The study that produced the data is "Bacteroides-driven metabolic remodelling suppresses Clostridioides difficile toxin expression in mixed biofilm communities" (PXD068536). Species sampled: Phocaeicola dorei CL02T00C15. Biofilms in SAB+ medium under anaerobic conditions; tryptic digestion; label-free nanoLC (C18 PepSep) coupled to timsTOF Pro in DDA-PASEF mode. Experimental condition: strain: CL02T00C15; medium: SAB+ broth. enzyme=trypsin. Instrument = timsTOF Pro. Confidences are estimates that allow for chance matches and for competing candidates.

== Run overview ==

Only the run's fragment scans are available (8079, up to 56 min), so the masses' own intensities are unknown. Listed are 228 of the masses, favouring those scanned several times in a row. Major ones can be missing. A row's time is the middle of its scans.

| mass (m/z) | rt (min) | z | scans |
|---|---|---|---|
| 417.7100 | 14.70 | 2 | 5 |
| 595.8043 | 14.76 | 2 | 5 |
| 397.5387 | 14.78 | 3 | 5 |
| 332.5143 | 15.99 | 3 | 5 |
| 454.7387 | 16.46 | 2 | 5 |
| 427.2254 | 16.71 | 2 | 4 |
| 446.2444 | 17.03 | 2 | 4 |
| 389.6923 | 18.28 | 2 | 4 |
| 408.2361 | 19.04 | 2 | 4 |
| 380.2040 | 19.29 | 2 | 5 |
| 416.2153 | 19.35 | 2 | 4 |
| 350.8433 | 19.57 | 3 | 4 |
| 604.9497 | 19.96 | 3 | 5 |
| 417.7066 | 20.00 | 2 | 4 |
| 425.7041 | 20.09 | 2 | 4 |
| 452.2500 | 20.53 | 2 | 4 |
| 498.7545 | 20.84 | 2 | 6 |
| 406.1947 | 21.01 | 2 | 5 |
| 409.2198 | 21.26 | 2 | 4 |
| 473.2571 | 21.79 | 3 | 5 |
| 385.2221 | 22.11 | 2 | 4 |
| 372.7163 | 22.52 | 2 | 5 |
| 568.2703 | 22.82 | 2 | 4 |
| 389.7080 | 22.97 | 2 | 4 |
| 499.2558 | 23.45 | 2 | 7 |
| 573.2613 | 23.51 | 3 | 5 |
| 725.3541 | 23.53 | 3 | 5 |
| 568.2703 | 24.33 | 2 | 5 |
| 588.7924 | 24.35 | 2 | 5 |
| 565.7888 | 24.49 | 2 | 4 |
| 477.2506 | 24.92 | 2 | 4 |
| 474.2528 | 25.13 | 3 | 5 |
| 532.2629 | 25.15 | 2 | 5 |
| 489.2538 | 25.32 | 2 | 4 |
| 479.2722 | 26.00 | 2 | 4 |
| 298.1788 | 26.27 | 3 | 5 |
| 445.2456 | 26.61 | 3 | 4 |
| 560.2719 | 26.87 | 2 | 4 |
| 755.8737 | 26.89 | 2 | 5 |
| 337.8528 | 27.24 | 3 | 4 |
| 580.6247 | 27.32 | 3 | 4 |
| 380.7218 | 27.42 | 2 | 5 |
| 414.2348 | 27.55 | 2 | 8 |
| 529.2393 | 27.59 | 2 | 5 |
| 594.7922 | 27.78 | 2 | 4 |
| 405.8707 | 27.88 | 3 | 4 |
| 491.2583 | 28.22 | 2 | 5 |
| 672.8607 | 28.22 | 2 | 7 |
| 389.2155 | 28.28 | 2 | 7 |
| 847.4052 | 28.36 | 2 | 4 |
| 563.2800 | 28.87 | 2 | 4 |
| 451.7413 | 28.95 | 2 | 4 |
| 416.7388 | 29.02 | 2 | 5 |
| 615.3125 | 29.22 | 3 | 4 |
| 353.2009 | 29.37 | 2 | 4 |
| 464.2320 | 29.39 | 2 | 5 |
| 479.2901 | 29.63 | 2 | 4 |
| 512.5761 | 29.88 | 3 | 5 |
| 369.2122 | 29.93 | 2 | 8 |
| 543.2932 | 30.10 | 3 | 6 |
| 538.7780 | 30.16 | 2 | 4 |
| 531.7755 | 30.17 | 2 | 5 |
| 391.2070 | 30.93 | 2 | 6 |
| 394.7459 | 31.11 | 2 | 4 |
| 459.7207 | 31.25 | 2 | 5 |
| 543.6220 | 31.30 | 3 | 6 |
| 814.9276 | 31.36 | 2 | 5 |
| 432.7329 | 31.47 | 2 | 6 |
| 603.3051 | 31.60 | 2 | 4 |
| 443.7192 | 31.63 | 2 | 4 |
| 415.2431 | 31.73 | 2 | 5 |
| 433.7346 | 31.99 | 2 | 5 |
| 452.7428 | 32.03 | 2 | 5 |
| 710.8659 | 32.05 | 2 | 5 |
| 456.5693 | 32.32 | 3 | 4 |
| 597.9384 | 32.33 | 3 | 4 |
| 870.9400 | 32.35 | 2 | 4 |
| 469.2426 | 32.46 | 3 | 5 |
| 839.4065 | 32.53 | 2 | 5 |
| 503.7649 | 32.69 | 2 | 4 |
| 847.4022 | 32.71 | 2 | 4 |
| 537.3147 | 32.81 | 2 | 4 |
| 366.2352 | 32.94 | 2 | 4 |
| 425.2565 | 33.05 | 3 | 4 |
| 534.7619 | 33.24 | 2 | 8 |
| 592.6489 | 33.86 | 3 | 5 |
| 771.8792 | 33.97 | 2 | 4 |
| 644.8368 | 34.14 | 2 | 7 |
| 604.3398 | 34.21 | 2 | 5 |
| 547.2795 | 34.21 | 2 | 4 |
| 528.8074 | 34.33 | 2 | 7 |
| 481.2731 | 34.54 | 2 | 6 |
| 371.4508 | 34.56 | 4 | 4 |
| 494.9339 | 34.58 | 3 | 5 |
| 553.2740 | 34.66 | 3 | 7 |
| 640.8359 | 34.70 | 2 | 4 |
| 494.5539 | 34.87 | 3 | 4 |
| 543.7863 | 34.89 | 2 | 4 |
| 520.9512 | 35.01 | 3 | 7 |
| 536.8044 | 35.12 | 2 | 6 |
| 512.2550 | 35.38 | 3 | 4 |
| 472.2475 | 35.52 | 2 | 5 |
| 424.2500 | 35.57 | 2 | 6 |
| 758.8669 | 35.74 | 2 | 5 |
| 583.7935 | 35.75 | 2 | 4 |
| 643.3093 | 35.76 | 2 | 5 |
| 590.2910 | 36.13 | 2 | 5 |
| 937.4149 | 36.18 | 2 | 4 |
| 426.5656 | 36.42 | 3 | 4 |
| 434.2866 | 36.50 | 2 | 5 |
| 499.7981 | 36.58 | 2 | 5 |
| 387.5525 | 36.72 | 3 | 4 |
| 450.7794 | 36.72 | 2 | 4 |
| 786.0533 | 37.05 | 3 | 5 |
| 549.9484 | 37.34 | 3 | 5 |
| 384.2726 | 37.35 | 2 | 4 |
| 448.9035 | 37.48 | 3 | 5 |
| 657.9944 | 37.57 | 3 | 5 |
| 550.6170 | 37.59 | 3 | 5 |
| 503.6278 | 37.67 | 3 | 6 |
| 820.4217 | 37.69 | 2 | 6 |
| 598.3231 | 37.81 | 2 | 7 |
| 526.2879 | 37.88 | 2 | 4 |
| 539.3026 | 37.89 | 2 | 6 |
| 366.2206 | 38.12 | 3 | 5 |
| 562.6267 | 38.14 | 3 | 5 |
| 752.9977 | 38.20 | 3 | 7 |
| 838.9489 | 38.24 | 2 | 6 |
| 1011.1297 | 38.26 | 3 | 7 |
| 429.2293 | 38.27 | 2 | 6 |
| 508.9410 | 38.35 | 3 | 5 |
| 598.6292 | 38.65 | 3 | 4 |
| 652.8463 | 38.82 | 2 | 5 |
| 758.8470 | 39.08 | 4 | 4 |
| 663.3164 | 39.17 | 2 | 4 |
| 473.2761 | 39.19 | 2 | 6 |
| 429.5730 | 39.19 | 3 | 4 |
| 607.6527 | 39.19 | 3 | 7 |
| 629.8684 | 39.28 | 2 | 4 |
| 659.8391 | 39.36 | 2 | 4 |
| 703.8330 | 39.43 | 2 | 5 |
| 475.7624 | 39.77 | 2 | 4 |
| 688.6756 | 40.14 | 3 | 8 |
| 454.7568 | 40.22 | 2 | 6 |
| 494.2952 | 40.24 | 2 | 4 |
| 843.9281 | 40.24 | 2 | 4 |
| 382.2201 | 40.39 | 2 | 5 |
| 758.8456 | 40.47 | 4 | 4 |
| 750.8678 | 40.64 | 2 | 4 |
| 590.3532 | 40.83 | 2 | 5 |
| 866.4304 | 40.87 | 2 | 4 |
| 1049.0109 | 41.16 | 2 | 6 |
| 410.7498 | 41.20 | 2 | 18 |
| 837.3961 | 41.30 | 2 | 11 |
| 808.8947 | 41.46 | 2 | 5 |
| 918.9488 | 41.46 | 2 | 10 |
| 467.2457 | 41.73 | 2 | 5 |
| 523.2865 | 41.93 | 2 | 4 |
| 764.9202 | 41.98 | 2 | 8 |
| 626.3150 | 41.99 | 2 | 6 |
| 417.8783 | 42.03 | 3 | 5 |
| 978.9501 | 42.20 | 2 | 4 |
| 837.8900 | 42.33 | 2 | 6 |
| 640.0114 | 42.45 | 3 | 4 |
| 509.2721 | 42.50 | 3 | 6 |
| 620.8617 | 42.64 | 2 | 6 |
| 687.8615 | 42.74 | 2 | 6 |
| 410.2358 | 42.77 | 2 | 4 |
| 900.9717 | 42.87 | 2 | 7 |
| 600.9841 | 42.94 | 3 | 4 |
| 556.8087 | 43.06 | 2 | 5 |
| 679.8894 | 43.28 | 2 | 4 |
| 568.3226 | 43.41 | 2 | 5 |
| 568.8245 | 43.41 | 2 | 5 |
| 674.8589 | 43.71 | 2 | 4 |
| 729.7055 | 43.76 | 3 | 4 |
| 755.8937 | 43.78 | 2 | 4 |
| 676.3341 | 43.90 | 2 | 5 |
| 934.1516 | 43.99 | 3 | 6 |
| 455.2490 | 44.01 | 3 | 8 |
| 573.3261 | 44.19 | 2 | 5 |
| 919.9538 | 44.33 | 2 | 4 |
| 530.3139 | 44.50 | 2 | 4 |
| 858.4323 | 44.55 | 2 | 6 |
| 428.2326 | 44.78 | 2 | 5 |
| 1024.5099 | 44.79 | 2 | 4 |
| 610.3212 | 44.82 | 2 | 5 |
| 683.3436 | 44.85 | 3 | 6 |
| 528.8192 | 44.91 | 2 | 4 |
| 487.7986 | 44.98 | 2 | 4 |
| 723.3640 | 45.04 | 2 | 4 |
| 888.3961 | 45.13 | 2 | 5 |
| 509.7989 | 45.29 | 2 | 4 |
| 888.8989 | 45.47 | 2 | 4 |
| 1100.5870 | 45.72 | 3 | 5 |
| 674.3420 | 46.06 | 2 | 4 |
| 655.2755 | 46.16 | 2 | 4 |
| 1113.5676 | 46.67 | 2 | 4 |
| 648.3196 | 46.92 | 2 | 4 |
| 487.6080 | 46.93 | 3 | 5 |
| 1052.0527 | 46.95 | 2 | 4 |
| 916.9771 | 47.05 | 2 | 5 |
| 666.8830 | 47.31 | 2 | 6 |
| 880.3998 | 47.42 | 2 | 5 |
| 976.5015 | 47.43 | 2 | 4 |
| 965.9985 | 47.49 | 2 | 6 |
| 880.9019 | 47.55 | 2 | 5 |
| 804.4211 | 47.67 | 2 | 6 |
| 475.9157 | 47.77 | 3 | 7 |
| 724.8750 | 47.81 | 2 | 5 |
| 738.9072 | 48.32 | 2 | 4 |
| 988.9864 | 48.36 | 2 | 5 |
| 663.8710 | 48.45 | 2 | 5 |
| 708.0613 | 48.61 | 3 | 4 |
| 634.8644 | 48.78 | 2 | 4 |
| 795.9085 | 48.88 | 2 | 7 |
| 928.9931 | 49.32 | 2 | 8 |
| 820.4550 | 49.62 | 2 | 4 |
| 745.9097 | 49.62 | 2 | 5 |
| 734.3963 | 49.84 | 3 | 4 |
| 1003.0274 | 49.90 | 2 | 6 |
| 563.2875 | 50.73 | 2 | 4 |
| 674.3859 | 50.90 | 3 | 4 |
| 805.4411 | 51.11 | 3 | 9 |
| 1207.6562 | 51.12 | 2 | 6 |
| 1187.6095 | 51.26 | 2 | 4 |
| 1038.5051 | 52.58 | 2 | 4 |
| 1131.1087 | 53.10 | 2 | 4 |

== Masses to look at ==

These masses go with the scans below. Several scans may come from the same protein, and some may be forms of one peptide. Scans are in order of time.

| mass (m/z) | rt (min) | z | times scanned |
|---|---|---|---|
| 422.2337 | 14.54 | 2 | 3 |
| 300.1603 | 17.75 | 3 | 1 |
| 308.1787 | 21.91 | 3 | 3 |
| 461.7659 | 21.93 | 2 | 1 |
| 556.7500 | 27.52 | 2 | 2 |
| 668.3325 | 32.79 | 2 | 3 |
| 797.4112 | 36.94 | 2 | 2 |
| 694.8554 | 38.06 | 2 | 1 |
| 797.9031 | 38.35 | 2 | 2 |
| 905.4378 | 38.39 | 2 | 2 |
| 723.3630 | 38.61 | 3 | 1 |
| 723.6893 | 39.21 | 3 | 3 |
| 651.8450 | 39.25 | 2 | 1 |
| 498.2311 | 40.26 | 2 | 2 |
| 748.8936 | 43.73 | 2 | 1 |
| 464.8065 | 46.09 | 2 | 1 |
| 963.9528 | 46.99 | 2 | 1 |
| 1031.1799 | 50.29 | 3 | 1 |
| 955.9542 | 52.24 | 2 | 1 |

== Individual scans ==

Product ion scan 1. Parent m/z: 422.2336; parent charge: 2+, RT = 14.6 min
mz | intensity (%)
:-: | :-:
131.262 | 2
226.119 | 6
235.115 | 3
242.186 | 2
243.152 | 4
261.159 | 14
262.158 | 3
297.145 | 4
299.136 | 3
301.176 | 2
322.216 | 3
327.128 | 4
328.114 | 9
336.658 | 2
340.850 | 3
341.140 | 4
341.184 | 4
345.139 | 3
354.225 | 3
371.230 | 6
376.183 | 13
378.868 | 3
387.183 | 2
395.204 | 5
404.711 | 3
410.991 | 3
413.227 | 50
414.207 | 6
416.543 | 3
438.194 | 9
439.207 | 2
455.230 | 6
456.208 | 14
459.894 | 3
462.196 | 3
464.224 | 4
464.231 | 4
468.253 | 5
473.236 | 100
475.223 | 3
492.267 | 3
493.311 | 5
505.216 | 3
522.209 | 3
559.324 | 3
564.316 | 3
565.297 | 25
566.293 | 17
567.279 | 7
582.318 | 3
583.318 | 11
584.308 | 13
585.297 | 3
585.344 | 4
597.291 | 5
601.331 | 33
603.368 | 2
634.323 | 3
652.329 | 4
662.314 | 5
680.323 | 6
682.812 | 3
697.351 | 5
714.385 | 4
Fragment matches: 473.236 [y4], 413.227 [prec-H2O^2], 601.331 [y5], 565.297 [b5-H2O], 261.159 [y2], 456.208 [y4-NH3], 376.183 [y3], 584.308 [y5-NH3], 371.230 [b3], 680.323 [b6-NH3], 455.230 [y4-H2O], 697.351 [b6], 327.128 [int(PDN)], 341.184 [int(KPD)], 242.186 [int(LK)]
Peptide matches: {"ELKPDNK": "confident"}
Source protein: Tetratricopeptide repeat protein (CE91St7_37060, A0A076JAR5)

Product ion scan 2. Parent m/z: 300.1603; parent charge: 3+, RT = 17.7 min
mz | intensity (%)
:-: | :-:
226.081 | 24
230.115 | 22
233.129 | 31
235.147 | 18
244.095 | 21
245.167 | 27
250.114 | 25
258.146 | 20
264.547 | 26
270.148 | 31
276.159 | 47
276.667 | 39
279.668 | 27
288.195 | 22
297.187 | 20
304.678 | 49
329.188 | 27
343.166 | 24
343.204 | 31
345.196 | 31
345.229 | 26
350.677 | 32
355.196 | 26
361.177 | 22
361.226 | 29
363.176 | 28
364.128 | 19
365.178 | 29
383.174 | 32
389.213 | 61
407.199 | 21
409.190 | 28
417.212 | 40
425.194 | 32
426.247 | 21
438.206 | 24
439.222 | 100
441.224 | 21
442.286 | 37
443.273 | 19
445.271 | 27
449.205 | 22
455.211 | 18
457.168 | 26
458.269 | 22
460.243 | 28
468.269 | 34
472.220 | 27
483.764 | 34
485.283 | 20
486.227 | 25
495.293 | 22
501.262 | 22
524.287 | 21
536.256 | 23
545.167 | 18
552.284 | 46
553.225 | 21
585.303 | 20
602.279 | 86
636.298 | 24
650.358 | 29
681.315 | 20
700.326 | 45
Fragment matches: 439.222 [y3], 602.279 [y4], 276.159 [y2], 297.187 [b3], 258.146 [y2-H2O], 681.315 [y5-H2O]
Peptide matches: {"AKPYYEK": "leaning"}
Source protein: Tetratricopeptide repeat protein (CE91St7_37060, A0A076JAR5), if the peptide is right

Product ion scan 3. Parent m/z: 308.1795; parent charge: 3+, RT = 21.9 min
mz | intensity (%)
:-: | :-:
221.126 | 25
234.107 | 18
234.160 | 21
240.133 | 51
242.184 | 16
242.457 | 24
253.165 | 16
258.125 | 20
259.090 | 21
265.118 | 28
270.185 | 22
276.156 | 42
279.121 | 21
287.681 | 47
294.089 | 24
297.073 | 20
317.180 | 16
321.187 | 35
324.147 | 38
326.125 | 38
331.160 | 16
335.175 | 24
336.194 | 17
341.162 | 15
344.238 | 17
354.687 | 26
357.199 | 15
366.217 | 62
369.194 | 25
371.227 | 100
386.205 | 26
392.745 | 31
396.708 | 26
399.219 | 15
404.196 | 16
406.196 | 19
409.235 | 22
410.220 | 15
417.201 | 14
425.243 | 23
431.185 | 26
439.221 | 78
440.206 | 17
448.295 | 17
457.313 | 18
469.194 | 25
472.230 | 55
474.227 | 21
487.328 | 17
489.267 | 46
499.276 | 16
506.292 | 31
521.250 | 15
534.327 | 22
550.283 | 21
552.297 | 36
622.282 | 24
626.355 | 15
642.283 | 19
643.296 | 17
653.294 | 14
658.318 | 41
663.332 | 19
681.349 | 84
Fragment matches: 371.227 [b3], 681.349 [y5], 439.221 [y3], 276.156 [y2], 552.297 [y4], 396.708 [y6-NH3^2], 663.332 [y5-H2O], 406.196 [int(ELY)], 242.184 [b2]
Peptide matches: {"IKELYEK": "fairly confident"}
Source protein: Tetratricopeptide repeat protein (CE91St7_37060, A0A076JAR5)

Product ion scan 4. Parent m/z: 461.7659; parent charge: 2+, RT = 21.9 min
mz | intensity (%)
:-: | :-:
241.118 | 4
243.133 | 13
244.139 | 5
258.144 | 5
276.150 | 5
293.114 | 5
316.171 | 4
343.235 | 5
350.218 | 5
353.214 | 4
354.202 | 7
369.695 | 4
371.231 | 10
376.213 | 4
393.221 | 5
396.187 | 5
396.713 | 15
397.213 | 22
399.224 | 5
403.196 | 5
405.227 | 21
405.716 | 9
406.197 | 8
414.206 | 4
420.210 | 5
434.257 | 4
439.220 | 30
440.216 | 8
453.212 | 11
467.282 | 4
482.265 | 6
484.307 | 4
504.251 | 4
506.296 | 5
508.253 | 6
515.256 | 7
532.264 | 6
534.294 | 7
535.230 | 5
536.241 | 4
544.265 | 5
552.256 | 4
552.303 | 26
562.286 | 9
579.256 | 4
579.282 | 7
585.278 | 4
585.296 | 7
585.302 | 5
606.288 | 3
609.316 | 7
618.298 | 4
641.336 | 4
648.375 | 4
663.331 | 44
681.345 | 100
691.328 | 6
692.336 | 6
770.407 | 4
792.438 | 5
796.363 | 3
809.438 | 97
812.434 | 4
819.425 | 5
Same neutral mass as scan 3, in a different charge state and at about the same time. Shared peaks include that scan's b3, y2, y3, y4 and y5.
Fragment matches: 681.345 [y5], 809.438 [y6], 663.331 [y5-H2O], 439.220 [y3], 552.303 [y4], 405.227 [y6^2], 396.713 [y6-NH3^2], 243.133 [int(EL)], 371.231 [b3], 406.197 [int(ELY)], 354.202 [b3-NH3], 534.294 [y4-H2O], 276.150 [y2], 343.235 [a3], 258.144 [y2-H2O], 293.114 [int(YE)], 467.282 [b4-NH3], 353.214 [b3-H2O], 484.307 [b4]
Peptide matches: {"IKELYEK": "confident"}
Source protein: Tetratricopeptide repeat protein (CE91St7_37060, A0A076JAR5)

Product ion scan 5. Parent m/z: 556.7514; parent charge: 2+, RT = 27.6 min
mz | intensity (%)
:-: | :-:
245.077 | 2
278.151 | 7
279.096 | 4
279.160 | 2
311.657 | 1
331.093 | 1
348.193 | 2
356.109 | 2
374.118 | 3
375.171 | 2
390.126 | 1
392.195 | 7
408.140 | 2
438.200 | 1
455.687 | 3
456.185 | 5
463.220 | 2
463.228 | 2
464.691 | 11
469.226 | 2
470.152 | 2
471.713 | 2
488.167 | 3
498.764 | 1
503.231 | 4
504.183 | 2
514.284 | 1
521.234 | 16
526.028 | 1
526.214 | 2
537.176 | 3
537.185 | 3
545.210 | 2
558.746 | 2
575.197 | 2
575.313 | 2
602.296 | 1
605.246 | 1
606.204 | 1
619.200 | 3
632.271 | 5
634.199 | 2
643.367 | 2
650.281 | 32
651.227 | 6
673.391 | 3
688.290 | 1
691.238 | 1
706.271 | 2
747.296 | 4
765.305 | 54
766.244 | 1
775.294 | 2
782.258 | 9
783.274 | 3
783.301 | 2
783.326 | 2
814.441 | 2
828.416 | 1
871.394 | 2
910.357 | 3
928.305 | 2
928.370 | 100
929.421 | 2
Fragment matches: 928.370 [y7], 765.305 [y6], 650.281 [y5], 521.234 [y4], 464.691 [y7^2], 392.195 [y3], 278.151 [y2], 456.185 [y7-NH3^2], 632.271 [y5-H2O], 279.096 [int(YD)], 503.231 [y4-H2O], 747.296 [y6-H2O], 374.118 [int(DEE)], 537.185 [int(YDEE)], 455.687 [y7-H2O^2], 910.357 [y7-H2O], 408.140 [int(YDE)], 356.109 [int(DEE-H2O)], 463.220 [b4], 375.171 [y3-NH3], 348.193 [b3], 245.077 [int(DE)], 390.126 [int(YDE-H2O)]
Peptide matches: {"AIYDEENMK": "confident"}
Source protein: Tetratricopeptide repeat protein (CE91St7_37060, A0A076JAR5)

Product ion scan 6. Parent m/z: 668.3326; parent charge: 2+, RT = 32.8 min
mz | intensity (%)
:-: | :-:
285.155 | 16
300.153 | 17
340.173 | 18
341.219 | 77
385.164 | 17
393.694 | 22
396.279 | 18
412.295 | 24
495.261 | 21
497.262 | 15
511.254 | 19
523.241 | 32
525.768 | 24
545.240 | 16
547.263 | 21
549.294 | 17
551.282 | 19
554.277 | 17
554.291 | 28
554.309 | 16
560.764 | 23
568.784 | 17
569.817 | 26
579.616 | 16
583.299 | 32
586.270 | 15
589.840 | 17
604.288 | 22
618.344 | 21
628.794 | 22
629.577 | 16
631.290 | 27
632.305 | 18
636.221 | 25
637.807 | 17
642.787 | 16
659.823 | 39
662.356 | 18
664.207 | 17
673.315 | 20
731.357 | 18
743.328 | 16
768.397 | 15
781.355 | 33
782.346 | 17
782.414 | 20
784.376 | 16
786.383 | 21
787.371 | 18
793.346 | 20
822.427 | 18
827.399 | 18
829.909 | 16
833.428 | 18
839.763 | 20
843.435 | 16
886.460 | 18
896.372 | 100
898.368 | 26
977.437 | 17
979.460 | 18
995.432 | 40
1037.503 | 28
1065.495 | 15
Fragment matches: 896.372 [y9], 341.219 [b3], 995.432 [y10], 659.823 [prec-NH3^2], 781.355 [y8], 495.261 [y4], 977.437 [y10-H2O]
Peptide matches: {"LNLVN[Deamidated]GGGDAYNK": "leaning"}
Source protein: Tetratricopeptide repeat protein (CE91St7_37060, A0A076JAR5), if the peptide is right

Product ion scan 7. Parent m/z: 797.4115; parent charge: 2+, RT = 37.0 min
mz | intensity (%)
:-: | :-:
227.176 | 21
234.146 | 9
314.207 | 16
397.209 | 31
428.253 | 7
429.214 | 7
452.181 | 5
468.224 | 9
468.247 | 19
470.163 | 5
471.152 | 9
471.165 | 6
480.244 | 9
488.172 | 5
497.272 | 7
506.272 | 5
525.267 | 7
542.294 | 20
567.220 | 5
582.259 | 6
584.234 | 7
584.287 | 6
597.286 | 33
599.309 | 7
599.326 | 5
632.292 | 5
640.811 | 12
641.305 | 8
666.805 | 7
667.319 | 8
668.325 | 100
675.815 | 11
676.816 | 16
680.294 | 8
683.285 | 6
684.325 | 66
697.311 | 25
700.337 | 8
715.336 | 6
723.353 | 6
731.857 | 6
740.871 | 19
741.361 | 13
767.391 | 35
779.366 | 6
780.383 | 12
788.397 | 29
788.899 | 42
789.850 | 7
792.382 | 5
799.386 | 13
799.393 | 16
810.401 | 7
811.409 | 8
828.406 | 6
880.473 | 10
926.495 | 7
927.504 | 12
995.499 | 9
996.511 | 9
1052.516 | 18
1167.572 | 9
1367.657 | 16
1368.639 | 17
Fragment matches: 668.325 [y6], 684.325 [y13^2], 788.899 [prec-NH3^2], 767.391 [y7], 597.286 [y5], 397.209 [y3], 788.397 [prec-H2O^2], 697.311 [b7-NH3], 227.176 [b2], 542.294 [b5], 468.247 [y4], 740.871 [y14^2], 1052.516 [y10], 314.207 [b3], 1367.657 [y13], 640.811 [y12^2], 675.815 [y13-NH3^2], 880.473 [y8], 234.146 [y2], 996.511 [y9 iso1], 995.499 [y9], 428.253 [b4], 926.495 [b9], 525.267 [b5-NH3], 810.401 [b8-NH3], 599.309 [b6], 731.857 [y14-H2O^2], 632.292 [y12-NH3^2]
Peptide matches: {"IISNNGDLVAEAYSK": "confident"}
Source protein: Tetratricopeptide repeat protein (CE91St7_37060, A0A076JAR5)

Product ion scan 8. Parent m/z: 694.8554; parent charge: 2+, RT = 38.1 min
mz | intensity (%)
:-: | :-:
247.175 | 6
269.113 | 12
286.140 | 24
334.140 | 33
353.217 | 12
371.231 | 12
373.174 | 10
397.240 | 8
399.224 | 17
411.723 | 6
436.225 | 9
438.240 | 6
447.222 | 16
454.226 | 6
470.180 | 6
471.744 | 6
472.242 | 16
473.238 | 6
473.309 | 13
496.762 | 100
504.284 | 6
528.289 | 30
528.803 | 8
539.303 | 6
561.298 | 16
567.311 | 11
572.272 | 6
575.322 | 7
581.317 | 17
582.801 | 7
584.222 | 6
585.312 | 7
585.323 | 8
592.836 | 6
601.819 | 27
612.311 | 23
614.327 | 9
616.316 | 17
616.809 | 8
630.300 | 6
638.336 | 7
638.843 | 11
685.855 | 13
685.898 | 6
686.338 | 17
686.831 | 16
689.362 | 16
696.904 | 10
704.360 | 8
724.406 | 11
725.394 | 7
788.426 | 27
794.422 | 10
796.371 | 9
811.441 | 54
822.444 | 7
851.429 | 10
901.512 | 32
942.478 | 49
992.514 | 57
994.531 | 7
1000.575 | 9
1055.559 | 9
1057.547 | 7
Fragment matches: 811.441 [y7], 942.478 [y8], 334.140 [b3], 528.289 [y9^2], 601.819 [y10^2], 686.338 [prec-NH3^2], 447.222 [b4], 473.309 [y4], 685.855 [prec-H2O^2], 724.406 [y6], 794.422 [y7-NH3], 1055.559 [y9], 470.180 [int(MSNH)], 471.744 [y8^2], 572.272 [b10^2]
Peptide matches: {"DAFLMSNHNLVK": "confident"}
Source protein: Mfa1 family fimbria major subunit (E1J06_19770, A0A0K2HG61)

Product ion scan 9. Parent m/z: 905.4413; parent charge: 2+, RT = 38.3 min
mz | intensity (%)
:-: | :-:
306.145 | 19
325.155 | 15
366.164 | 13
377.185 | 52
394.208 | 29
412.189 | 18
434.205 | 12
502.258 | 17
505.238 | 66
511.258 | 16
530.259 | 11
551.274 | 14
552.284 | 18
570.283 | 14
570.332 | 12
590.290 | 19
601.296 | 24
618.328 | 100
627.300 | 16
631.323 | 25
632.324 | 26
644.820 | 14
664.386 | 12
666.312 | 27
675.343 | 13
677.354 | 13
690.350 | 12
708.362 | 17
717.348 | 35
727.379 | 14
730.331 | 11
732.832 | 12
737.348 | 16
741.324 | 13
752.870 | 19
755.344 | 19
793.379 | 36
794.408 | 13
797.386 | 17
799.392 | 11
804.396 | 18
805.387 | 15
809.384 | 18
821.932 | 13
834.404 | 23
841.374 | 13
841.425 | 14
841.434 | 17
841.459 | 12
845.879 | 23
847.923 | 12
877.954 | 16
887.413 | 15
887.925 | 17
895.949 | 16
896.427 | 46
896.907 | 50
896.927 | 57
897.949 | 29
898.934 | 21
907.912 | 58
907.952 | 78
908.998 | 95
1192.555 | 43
Fragment matches: 618.328 [b6], 505.238 [b5], 896.927 [prec-NH3^2], 377.185 [b4], 896.427 [prec-H2O^2], 1192.555 [y12], 717.348 [y14^2], 666.312 [y6], 601.296 [b6-NH3], 834.404 [y16^2], 306.145 [b3], 752.870 [y15^2], 804.396 [b8], 737.348 [y7], 887.413 [b9-H2O], 551.274 [y5], 675.343 [b7], 434.205 [int(AYAQ)]
Peptide matches: {"AAYAQIGETPAADAEFGK": "confident"}
Source protein: Mfa1 family fimbria major subunit (E1J06_19770, A0A0K2HG61)

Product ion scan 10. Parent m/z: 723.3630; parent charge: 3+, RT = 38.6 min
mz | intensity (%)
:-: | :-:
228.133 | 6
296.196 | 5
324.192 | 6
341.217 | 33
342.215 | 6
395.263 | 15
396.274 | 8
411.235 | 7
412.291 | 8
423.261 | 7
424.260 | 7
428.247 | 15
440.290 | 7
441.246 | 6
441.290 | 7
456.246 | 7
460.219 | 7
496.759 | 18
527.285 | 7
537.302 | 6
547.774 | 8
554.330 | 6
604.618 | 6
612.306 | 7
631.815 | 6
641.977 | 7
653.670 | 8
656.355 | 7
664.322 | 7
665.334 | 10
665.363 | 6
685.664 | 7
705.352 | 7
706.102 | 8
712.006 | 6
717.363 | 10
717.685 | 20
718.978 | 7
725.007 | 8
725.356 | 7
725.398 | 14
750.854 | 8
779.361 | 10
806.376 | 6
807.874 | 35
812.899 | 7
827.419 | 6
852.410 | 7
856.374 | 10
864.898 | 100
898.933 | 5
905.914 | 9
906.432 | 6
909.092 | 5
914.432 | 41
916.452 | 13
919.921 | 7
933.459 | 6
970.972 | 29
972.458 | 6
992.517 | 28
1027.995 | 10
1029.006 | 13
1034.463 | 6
Fragment matches: 864.898 [y17^2], 914.432 [y18^2], 807.874 [y16^2], 341.217 [b3], 970.972 [y19^2], 717.685 [prec-NH3^3], 428.247 [y4-H2O], 725.398 [b8], 717.363 [prec-H2O^3], 779.361 [y15^2], 1027.995 [y20^2], 856.374 [y17-NH3^2], 905.914 [y18-NH3^2], 412.291 [a4], 750.854 [y14^2], 547.774 [y10^2], 852.410 [y8], 440.290 [b4], 423.261 [b4-NH3], 685.664 [y20^3], 441.246 [int(NLVN)], 324.192 [b3-NH3], 537.302 [b5-NH3], 228.133 [b2], 554.330 [b5]
Peptide matches: {"LNLVNGGGDAYNKGDYADALK": "confident"}
Source protein: Tetratricopeptide repeat protein (CE91St7_37060, A0A076JAR5)

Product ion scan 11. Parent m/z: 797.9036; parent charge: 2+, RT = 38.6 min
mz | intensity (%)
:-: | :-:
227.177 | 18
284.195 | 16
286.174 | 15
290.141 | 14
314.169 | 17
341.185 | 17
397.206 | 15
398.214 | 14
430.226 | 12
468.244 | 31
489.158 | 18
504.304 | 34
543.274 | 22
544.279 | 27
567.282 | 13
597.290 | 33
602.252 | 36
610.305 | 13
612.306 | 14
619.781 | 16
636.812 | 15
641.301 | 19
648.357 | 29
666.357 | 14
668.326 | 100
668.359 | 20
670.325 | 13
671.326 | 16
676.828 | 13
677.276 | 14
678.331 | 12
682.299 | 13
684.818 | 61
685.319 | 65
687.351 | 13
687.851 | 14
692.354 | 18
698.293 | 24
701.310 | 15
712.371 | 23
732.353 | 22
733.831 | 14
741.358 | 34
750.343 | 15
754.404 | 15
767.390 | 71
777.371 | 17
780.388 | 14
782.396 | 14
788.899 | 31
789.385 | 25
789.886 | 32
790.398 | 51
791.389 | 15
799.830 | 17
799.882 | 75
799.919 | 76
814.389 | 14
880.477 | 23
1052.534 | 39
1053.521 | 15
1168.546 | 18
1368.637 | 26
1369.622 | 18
Compared with scan 7, the neutral mass is about 0.98 Da heavier. The peaks in common include scan 7's b2, y3, y4, y5, y6, y7, y8 and y10. Shifted by that mass, divided by the ion's charge: that scan's b5 to 543.274, y12^2 to 641.301, y13 to 1368.637, y13^2 to 684.818, y14^2 to 741.358.
Fragment matches: 668.326 [y6], 767.390 [y7], 685.319 [y13^2 iso1], 684.818 [y13^2], 1052.534 [y10], 741.358 [y14^2], 597.290 [y5], 789.886 [prec-NH3^2 iso1], 468.244 [y4], 788.899 [prec-H2O^2], 1368.637 [y13], 789.385 [prec-NH3^2], 698.293 [b7-NH3], 880.477 [y8], 732.353 [y14-H2O^2], 543.274 [b5], 641.301 [y12^2], 227.177 [b2], 284.195 [int(LVA)], 397.206 [y3]
Peptide matches: {"IISNN[Deamidated]GDLVAEAYSK": "fairly confident", "IISN[Deamidated]NGDLVAEAYSK": "doubtful"}
The site of the modification is ambiguous.
Source protein: Tetratricopeptide repeat protein (CE91St7_37060, A0A076JAR5)

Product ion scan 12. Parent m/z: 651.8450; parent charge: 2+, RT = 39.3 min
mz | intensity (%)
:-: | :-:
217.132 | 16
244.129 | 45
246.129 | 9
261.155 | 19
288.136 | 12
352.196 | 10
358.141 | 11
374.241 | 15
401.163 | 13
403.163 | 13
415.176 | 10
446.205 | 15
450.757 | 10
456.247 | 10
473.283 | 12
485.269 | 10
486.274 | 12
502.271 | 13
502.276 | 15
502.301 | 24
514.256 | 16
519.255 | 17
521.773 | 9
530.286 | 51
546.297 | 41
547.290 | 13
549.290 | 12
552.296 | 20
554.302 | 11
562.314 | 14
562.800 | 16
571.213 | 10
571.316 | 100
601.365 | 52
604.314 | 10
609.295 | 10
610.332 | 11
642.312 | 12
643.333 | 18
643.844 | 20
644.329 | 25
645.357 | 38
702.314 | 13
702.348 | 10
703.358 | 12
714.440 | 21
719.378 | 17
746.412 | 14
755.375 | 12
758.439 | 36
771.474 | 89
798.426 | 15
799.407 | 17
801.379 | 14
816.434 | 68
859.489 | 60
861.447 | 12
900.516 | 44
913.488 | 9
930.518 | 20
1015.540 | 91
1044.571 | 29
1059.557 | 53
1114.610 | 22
Fragment matches: 1015.540 [y9], 771.474 [y7], 601.365 [y5], 244.129 [y2-NH3], 900.516 [y8], 502.301 [y4], 1114.610 [y10], 714.440 [y6], 261.155 [y2], 643.333 [prec-NH3^2], 374.241 [y3], 801.379 [b8], 401.163 [int(VDEG)], 702.314 [b7], 403.163 [b4], 288.136 [b3], 549.290 [y10-NH3^2], 571.213 [b6-H2O], 485.269 [y4-NH3], 450.757 [y8^2]
Peptide matches: {"GMVDEGLVQINK": "confident"}
Source protein: Tetratricopeptide repeat protein (CE91St7_37060, A0A076JAR5)

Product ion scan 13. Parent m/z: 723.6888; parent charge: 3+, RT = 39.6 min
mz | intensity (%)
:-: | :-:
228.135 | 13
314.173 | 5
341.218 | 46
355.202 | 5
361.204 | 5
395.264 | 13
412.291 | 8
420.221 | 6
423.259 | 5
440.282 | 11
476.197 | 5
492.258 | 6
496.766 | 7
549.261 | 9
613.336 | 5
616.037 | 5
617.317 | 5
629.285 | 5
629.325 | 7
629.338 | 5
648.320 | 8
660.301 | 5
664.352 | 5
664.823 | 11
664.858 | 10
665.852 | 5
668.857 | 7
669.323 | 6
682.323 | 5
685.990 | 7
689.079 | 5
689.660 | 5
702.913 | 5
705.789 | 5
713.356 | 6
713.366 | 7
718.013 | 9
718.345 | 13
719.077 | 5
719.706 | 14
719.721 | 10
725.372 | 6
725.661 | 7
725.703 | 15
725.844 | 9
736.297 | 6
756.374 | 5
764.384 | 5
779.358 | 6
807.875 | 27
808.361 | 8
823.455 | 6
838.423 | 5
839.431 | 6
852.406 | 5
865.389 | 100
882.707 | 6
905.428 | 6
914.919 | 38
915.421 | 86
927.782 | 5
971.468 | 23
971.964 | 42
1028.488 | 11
Relative to scan 10, this peptide measures about 0.98 Da heavier. The peaks in common include that scan's b2, b3, b4, y8, y15^2 and y16^2. Shifted by that mass, divided by the ion's charge: that scan's y17^2 to 865.389, y18^2 to 914.919, y19^2 to 971.468, y20^2 to 1028.488, y20^3 to 685.990.
Fragment matches: 865.389 [y17^2], 341.218 [b3], 971.964 [y19^2 iso1], 914.919 [y18^2], 807.875 [y16^2], 971.468 [y19^2], 228.135 [b2], 718.345 [prec-NH3^3 iso1], 1028.488 [y20^2], 664.823 [y12^2], 440.282 [b4], 718.013 [prec-NH3^3], 412.291 [a4], 685.990 [y20^3], 779.358 [y15^2], 852.406 [y8], 423.259 [b4-NH3]
Peptide matches: {"LNLVN[Deamidated]GGGDAYNKGDYADALK": "fairly confident"}
Source protein: Tetratricopeptide repeat protein (CE91St7_37060, A0A076JAR5)

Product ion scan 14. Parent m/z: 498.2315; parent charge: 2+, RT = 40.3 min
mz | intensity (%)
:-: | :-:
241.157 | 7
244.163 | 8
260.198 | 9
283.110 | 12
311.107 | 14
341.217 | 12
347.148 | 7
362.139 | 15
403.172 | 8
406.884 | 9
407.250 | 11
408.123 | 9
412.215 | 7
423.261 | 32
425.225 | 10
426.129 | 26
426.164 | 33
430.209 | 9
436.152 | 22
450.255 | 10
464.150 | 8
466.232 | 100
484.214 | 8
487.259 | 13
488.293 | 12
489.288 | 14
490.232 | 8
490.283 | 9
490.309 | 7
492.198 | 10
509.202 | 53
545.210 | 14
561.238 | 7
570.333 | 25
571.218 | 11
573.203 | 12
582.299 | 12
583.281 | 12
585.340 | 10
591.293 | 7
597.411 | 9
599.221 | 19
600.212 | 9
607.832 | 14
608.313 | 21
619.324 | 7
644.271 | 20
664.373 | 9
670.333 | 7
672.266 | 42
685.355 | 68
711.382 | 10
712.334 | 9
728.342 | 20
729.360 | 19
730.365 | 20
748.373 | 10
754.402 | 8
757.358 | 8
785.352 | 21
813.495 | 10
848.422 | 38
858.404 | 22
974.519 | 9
Fragment matches: 466.232 [prec-CH4SO^2], 685.355 [y5], 509.202 [b4-CH4SO], 672.266 [b5-CH4SO], 848.422 [y6], 426.164 [int(YDF)], 423.261 [y3], 570.333 [y4], 785.352 [b6-CH4SO], 545.210 [a4], 311.107 [b2], 283.110 [a2], 573.203 [b4], 408.123 [b3-H2O], 260.198 [y2]
Peptide matches: {"M[Oxidation]YDFYLK": "confident"}
Source protein: Tetratricopeptide repeat protein (CE91St7_37060, A0A076JAR5)

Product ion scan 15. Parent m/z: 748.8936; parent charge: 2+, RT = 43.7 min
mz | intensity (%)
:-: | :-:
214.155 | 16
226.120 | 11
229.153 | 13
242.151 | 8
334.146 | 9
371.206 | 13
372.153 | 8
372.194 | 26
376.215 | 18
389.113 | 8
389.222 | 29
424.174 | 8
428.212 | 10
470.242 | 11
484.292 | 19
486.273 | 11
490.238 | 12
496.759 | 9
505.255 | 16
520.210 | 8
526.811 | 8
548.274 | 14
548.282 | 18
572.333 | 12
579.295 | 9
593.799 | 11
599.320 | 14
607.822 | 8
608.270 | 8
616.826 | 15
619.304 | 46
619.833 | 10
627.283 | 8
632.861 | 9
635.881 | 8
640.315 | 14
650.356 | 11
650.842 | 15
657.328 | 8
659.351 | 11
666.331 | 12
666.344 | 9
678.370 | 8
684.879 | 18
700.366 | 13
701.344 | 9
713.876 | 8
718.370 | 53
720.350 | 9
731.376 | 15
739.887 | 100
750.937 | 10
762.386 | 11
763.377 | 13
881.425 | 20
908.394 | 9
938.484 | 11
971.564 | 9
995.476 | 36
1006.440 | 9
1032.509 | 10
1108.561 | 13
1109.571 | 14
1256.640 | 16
Fragment matches: 739.887 [prec-H2O^2], 718.370 [y6], 619.304 [y5], 995.476 [y8], 389.222 [b3], 372.194 [b3-NH3], 881.425 [y7], 484.292 [b4-H2O], 376.215 [y3], 214.155 [a2], 505.255 [y4], 599.320 [b5-NH3], 1109.571 [y9 iso1], 371.206 [b3-H2O], 700.366 [y6-H2O], 1108.561 [y9], 762.386 [b6-NH3], 701.344 [y6-NH3], 242.151 [b2], 372.153 [int(NEQ)]
Peptide matches: {"QLFLNYVNEQTK": "confident"}
Source protein: 5'-nucleotidase (E1J06_16720, A0AAX2R6W8)

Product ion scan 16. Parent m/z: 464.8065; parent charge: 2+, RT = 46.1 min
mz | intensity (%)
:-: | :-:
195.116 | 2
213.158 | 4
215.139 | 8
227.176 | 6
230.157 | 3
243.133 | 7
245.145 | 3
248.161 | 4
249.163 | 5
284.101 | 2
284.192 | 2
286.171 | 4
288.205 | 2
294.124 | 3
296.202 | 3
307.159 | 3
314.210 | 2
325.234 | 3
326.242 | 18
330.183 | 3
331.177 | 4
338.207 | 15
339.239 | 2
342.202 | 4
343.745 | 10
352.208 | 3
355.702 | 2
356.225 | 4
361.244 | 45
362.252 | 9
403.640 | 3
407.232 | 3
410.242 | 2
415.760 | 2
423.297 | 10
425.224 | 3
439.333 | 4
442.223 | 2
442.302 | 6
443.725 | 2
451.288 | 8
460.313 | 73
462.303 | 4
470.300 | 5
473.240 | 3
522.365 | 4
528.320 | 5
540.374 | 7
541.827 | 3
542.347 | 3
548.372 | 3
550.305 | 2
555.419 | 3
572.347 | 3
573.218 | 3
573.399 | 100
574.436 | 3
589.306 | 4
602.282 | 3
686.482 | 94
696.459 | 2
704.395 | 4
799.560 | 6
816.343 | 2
Fragment matches: 573.399 [y5], 686.482 [y6], 460.313 [y4], 361.244 [y3], 326.242 [int(LLV)], 338.207 [b3-H2O], 343.745 [y6^2], 215.139 [a2], 451.288 [b4-H2O], 243.133 [b2], 442.302 [y4-H2O], 799.560 [y7], 227.176 [int(IL)], 248.161 [y2], 213.158 [int(LV)], 314.210 [int(VLT)]
Peptide matches: {"EILLVLTK": "confident"}
Source protein: Mfa1 family fimbria major subunit (E1J06_19770, A0A0K2HG61)

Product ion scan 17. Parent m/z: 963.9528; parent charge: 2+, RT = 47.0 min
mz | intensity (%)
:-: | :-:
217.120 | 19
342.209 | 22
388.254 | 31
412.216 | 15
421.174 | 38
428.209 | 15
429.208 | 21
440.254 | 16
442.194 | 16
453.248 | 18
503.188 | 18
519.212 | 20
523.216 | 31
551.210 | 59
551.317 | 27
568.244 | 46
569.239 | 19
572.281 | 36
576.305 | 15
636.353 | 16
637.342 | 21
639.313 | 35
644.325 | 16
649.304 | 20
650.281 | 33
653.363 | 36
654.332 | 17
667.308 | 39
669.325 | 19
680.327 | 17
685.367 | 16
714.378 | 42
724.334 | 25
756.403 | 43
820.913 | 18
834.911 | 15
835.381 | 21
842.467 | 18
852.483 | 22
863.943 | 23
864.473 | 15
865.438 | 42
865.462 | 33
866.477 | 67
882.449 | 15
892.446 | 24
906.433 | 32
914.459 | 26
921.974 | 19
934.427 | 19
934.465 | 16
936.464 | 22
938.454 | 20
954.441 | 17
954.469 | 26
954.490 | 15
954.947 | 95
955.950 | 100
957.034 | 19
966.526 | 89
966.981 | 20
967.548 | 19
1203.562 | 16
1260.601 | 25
Fragment matches: 954.947 [prec-H2O^2], 551.210 [b4-NH3], 568.244 [b4], 714.378 [y5], 667.308 [b5], 421.174 [b3], 639.313 [a5], 650.281 [b5-NH3], 388.254 [y3], 551.317 [y4], 1260.601 [y10], 724.334 [b6], 649.304 [b5-H2O], 934.427 [b8-NH3], 680.327 [y11^2], 1203.562 [y9]
Peptide matches: {"QEYFVGNIM[Oxidation]DYYIQK": "confident"}
Source protein: Tetratricopeptide repeat protein (CE91St7_37060, A0A076JAR5)

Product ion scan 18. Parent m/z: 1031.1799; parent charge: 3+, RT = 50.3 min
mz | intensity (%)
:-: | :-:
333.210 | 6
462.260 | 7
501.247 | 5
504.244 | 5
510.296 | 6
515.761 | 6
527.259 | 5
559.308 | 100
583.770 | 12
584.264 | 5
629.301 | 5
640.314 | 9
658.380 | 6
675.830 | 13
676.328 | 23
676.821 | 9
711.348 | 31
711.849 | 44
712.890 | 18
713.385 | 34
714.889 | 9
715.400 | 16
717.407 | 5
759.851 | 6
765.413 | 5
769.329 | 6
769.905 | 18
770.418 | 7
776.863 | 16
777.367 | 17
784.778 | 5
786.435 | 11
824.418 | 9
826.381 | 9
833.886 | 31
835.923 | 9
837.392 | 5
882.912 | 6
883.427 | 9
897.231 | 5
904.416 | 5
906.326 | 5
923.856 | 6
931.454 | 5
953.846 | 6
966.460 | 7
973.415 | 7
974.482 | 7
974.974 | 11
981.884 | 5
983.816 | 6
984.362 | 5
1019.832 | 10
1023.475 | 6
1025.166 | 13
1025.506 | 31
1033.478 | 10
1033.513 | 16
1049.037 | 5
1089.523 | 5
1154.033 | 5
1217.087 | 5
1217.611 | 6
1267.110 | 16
Fragment matches: no ion series assigned
Peptide matches: no peptide assigned

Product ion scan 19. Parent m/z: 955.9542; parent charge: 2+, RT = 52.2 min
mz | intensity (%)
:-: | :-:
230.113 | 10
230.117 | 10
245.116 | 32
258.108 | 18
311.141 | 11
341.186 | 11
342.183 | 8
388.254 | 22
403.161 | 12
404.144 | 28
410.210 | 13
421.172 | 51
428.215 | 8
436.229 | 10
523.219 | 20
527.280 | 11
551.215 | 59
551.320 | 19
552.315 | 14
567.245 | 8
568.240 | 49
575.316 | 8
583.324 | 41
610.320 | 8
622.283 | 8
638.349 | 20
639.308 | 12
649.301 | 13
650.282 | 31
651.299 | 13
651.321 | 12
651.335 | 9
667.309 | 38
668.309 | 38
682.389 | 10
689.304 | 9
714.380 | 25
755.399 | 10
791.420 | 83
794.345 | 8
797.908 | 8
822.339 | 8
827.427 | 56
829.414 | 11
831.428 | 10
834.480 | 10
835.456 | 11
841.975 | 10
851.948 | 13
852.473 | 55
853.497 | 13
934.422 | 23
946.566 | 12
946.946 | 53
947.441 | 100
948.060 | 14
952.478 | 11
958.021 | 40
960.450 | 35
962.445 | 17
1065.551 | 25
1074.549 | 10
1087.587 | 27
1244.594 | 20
Relative to scan 17, the neutral mass is about 16.00 Da lighter. Shared peaks include scan 17's b3, b4, b5, y3, y4 and y5. Moved by the same mass: scan 17's y10 to 1244.594.
Fragment matches: 947.441 [prec-NH3^2], 551.215 [b4-NH3], 946.946 [prec-H2O^2], 421.172 [b3], 568.240 [b4], 667.309 [b5], 960.450 [y7], 650.282 [b5-NH3], 404.144 [b3-NH3], 714.380 [y5], 934.422 [b8-NH3], 388.254 [y3], 1244.594 [y10], 523.219 [int(IMDY)], 551.320 [y4], 258.108 [b2], 649.301 [b5-H2O], 410.210 [int(YFV)], 403.161 [b3-H2O], 829.414 [y6], 311.141 [int(YF)], 230.113 [a2]
Peptide matches: {"QEYFVGNIMDYYIQK": "confident"}
Source protein: Tetratricopeptide repeat protein (CE91St7_37060, A0A076JAR5)

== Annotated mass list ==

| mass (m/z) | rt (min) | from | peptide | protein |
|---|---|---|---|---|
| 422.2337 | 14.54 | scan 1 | ELKPDNK | Tetratricopeptide repeat protein (A0A076JAR5) |
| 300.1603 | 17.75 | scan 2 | AKPYYEK (uncertain) | Tetratricopeptide repeat protein (A0A076JAR5), if the peptide is right |
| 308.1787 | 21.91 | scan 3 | IKELYEK | Tetratricopeptide repeat protein (A0A076JAR5) |
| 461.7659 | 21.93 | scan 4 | IKELYEK | Tetratricopeptide repeat protein (A0A076JAR5) |
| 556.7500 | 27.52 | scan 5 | AIYDEENMK | Tetratricopeptide repeat protein (A0A076JAR5) |
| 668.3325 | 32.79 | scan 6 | LNLVN[Deamidated]GGGDAYNK (uncertain) | Tetratricopeptide repeat protein (A0A076JAR5), if the peptide is right |
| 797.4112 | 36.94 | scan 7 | IISNNGDLVAEAYSK | Tetratricopeptide repeat protein (A0A076JAR5) |
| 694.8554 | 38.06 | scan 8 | DAFLMSNHNLVK | Mfa1 family fimbria major subunit (A0A0K2HG61) |
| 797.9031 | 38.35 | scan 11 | IISNN[Deamidated]GDLVAEAYSK (site uncertain) | Tetratricopeptide repeat protein (A0A076JAR5) |
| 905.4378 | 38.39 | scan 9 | AAYAQIGETPAADAEFGK | Mfa1 family fimbria major subunit (A0A0K2HG61) |
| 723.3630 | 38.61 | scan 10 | LNLVNGGGDAYNKGDYADALK | Tetratricopeptide repeat protein (A0A076JAR5) |
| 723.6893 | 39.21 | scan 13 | LNLVN[Deamidated]GGGDAYNKGDYADALK | Tetratricopeptide repeat protein (A0A076JAR5) |
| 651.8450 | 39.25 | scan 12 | GMVDEGLVQINK | Tetratricopeptide repeat protein (A0A076JAR5) |
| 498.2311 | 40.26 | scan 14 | M[Oxidation]YDFYLK | Tetratricopeptide repeat protein (A0A076JAR5) |
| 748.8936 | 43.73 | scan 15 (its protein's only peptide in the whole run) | QLFLNYVNEQTK | 5'-nucleotidase (A0AAX2R6W8) (rests on one peptide) |
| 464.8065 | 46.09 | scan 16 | EILLVLTK | Mfa1 family fimbria major subunit (A0A0K2HG61) |
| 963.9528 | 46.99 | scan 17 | QEYFVGNIM[Oxidation]DYYIQK | Tetratricopeptide repeat protein (A0A076JAR5) |
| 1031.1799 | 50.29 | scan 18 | not assigned | - |
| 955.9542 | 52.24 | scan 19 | QEYFVGNIMDYYIQK | Tetratricopeptide repeat protein (A0A076JAR5) |

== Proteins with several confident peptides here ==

- Scans 1, 3, 4, 5, 7, 10, 11, 12, 13, 14, 17 and 19: 8 peptides of Tetratricopeptide repeat protein (CE91St7_37060, A0A076JAR5). These scans cover residues 66-74, 94-100, 132-152, 248-274, 308-322, 355-361 and 371-377 of its 405 residues. Scans 2 and 6 may belong here too.
- Scans 8, 9 and 16: 3 peptides of Mfa1 family fimbria major subunit (E1J06_19770, A0A0K2HG61). These scans cover residues 81-88, 170-181 and 419-436 of its 538 residues.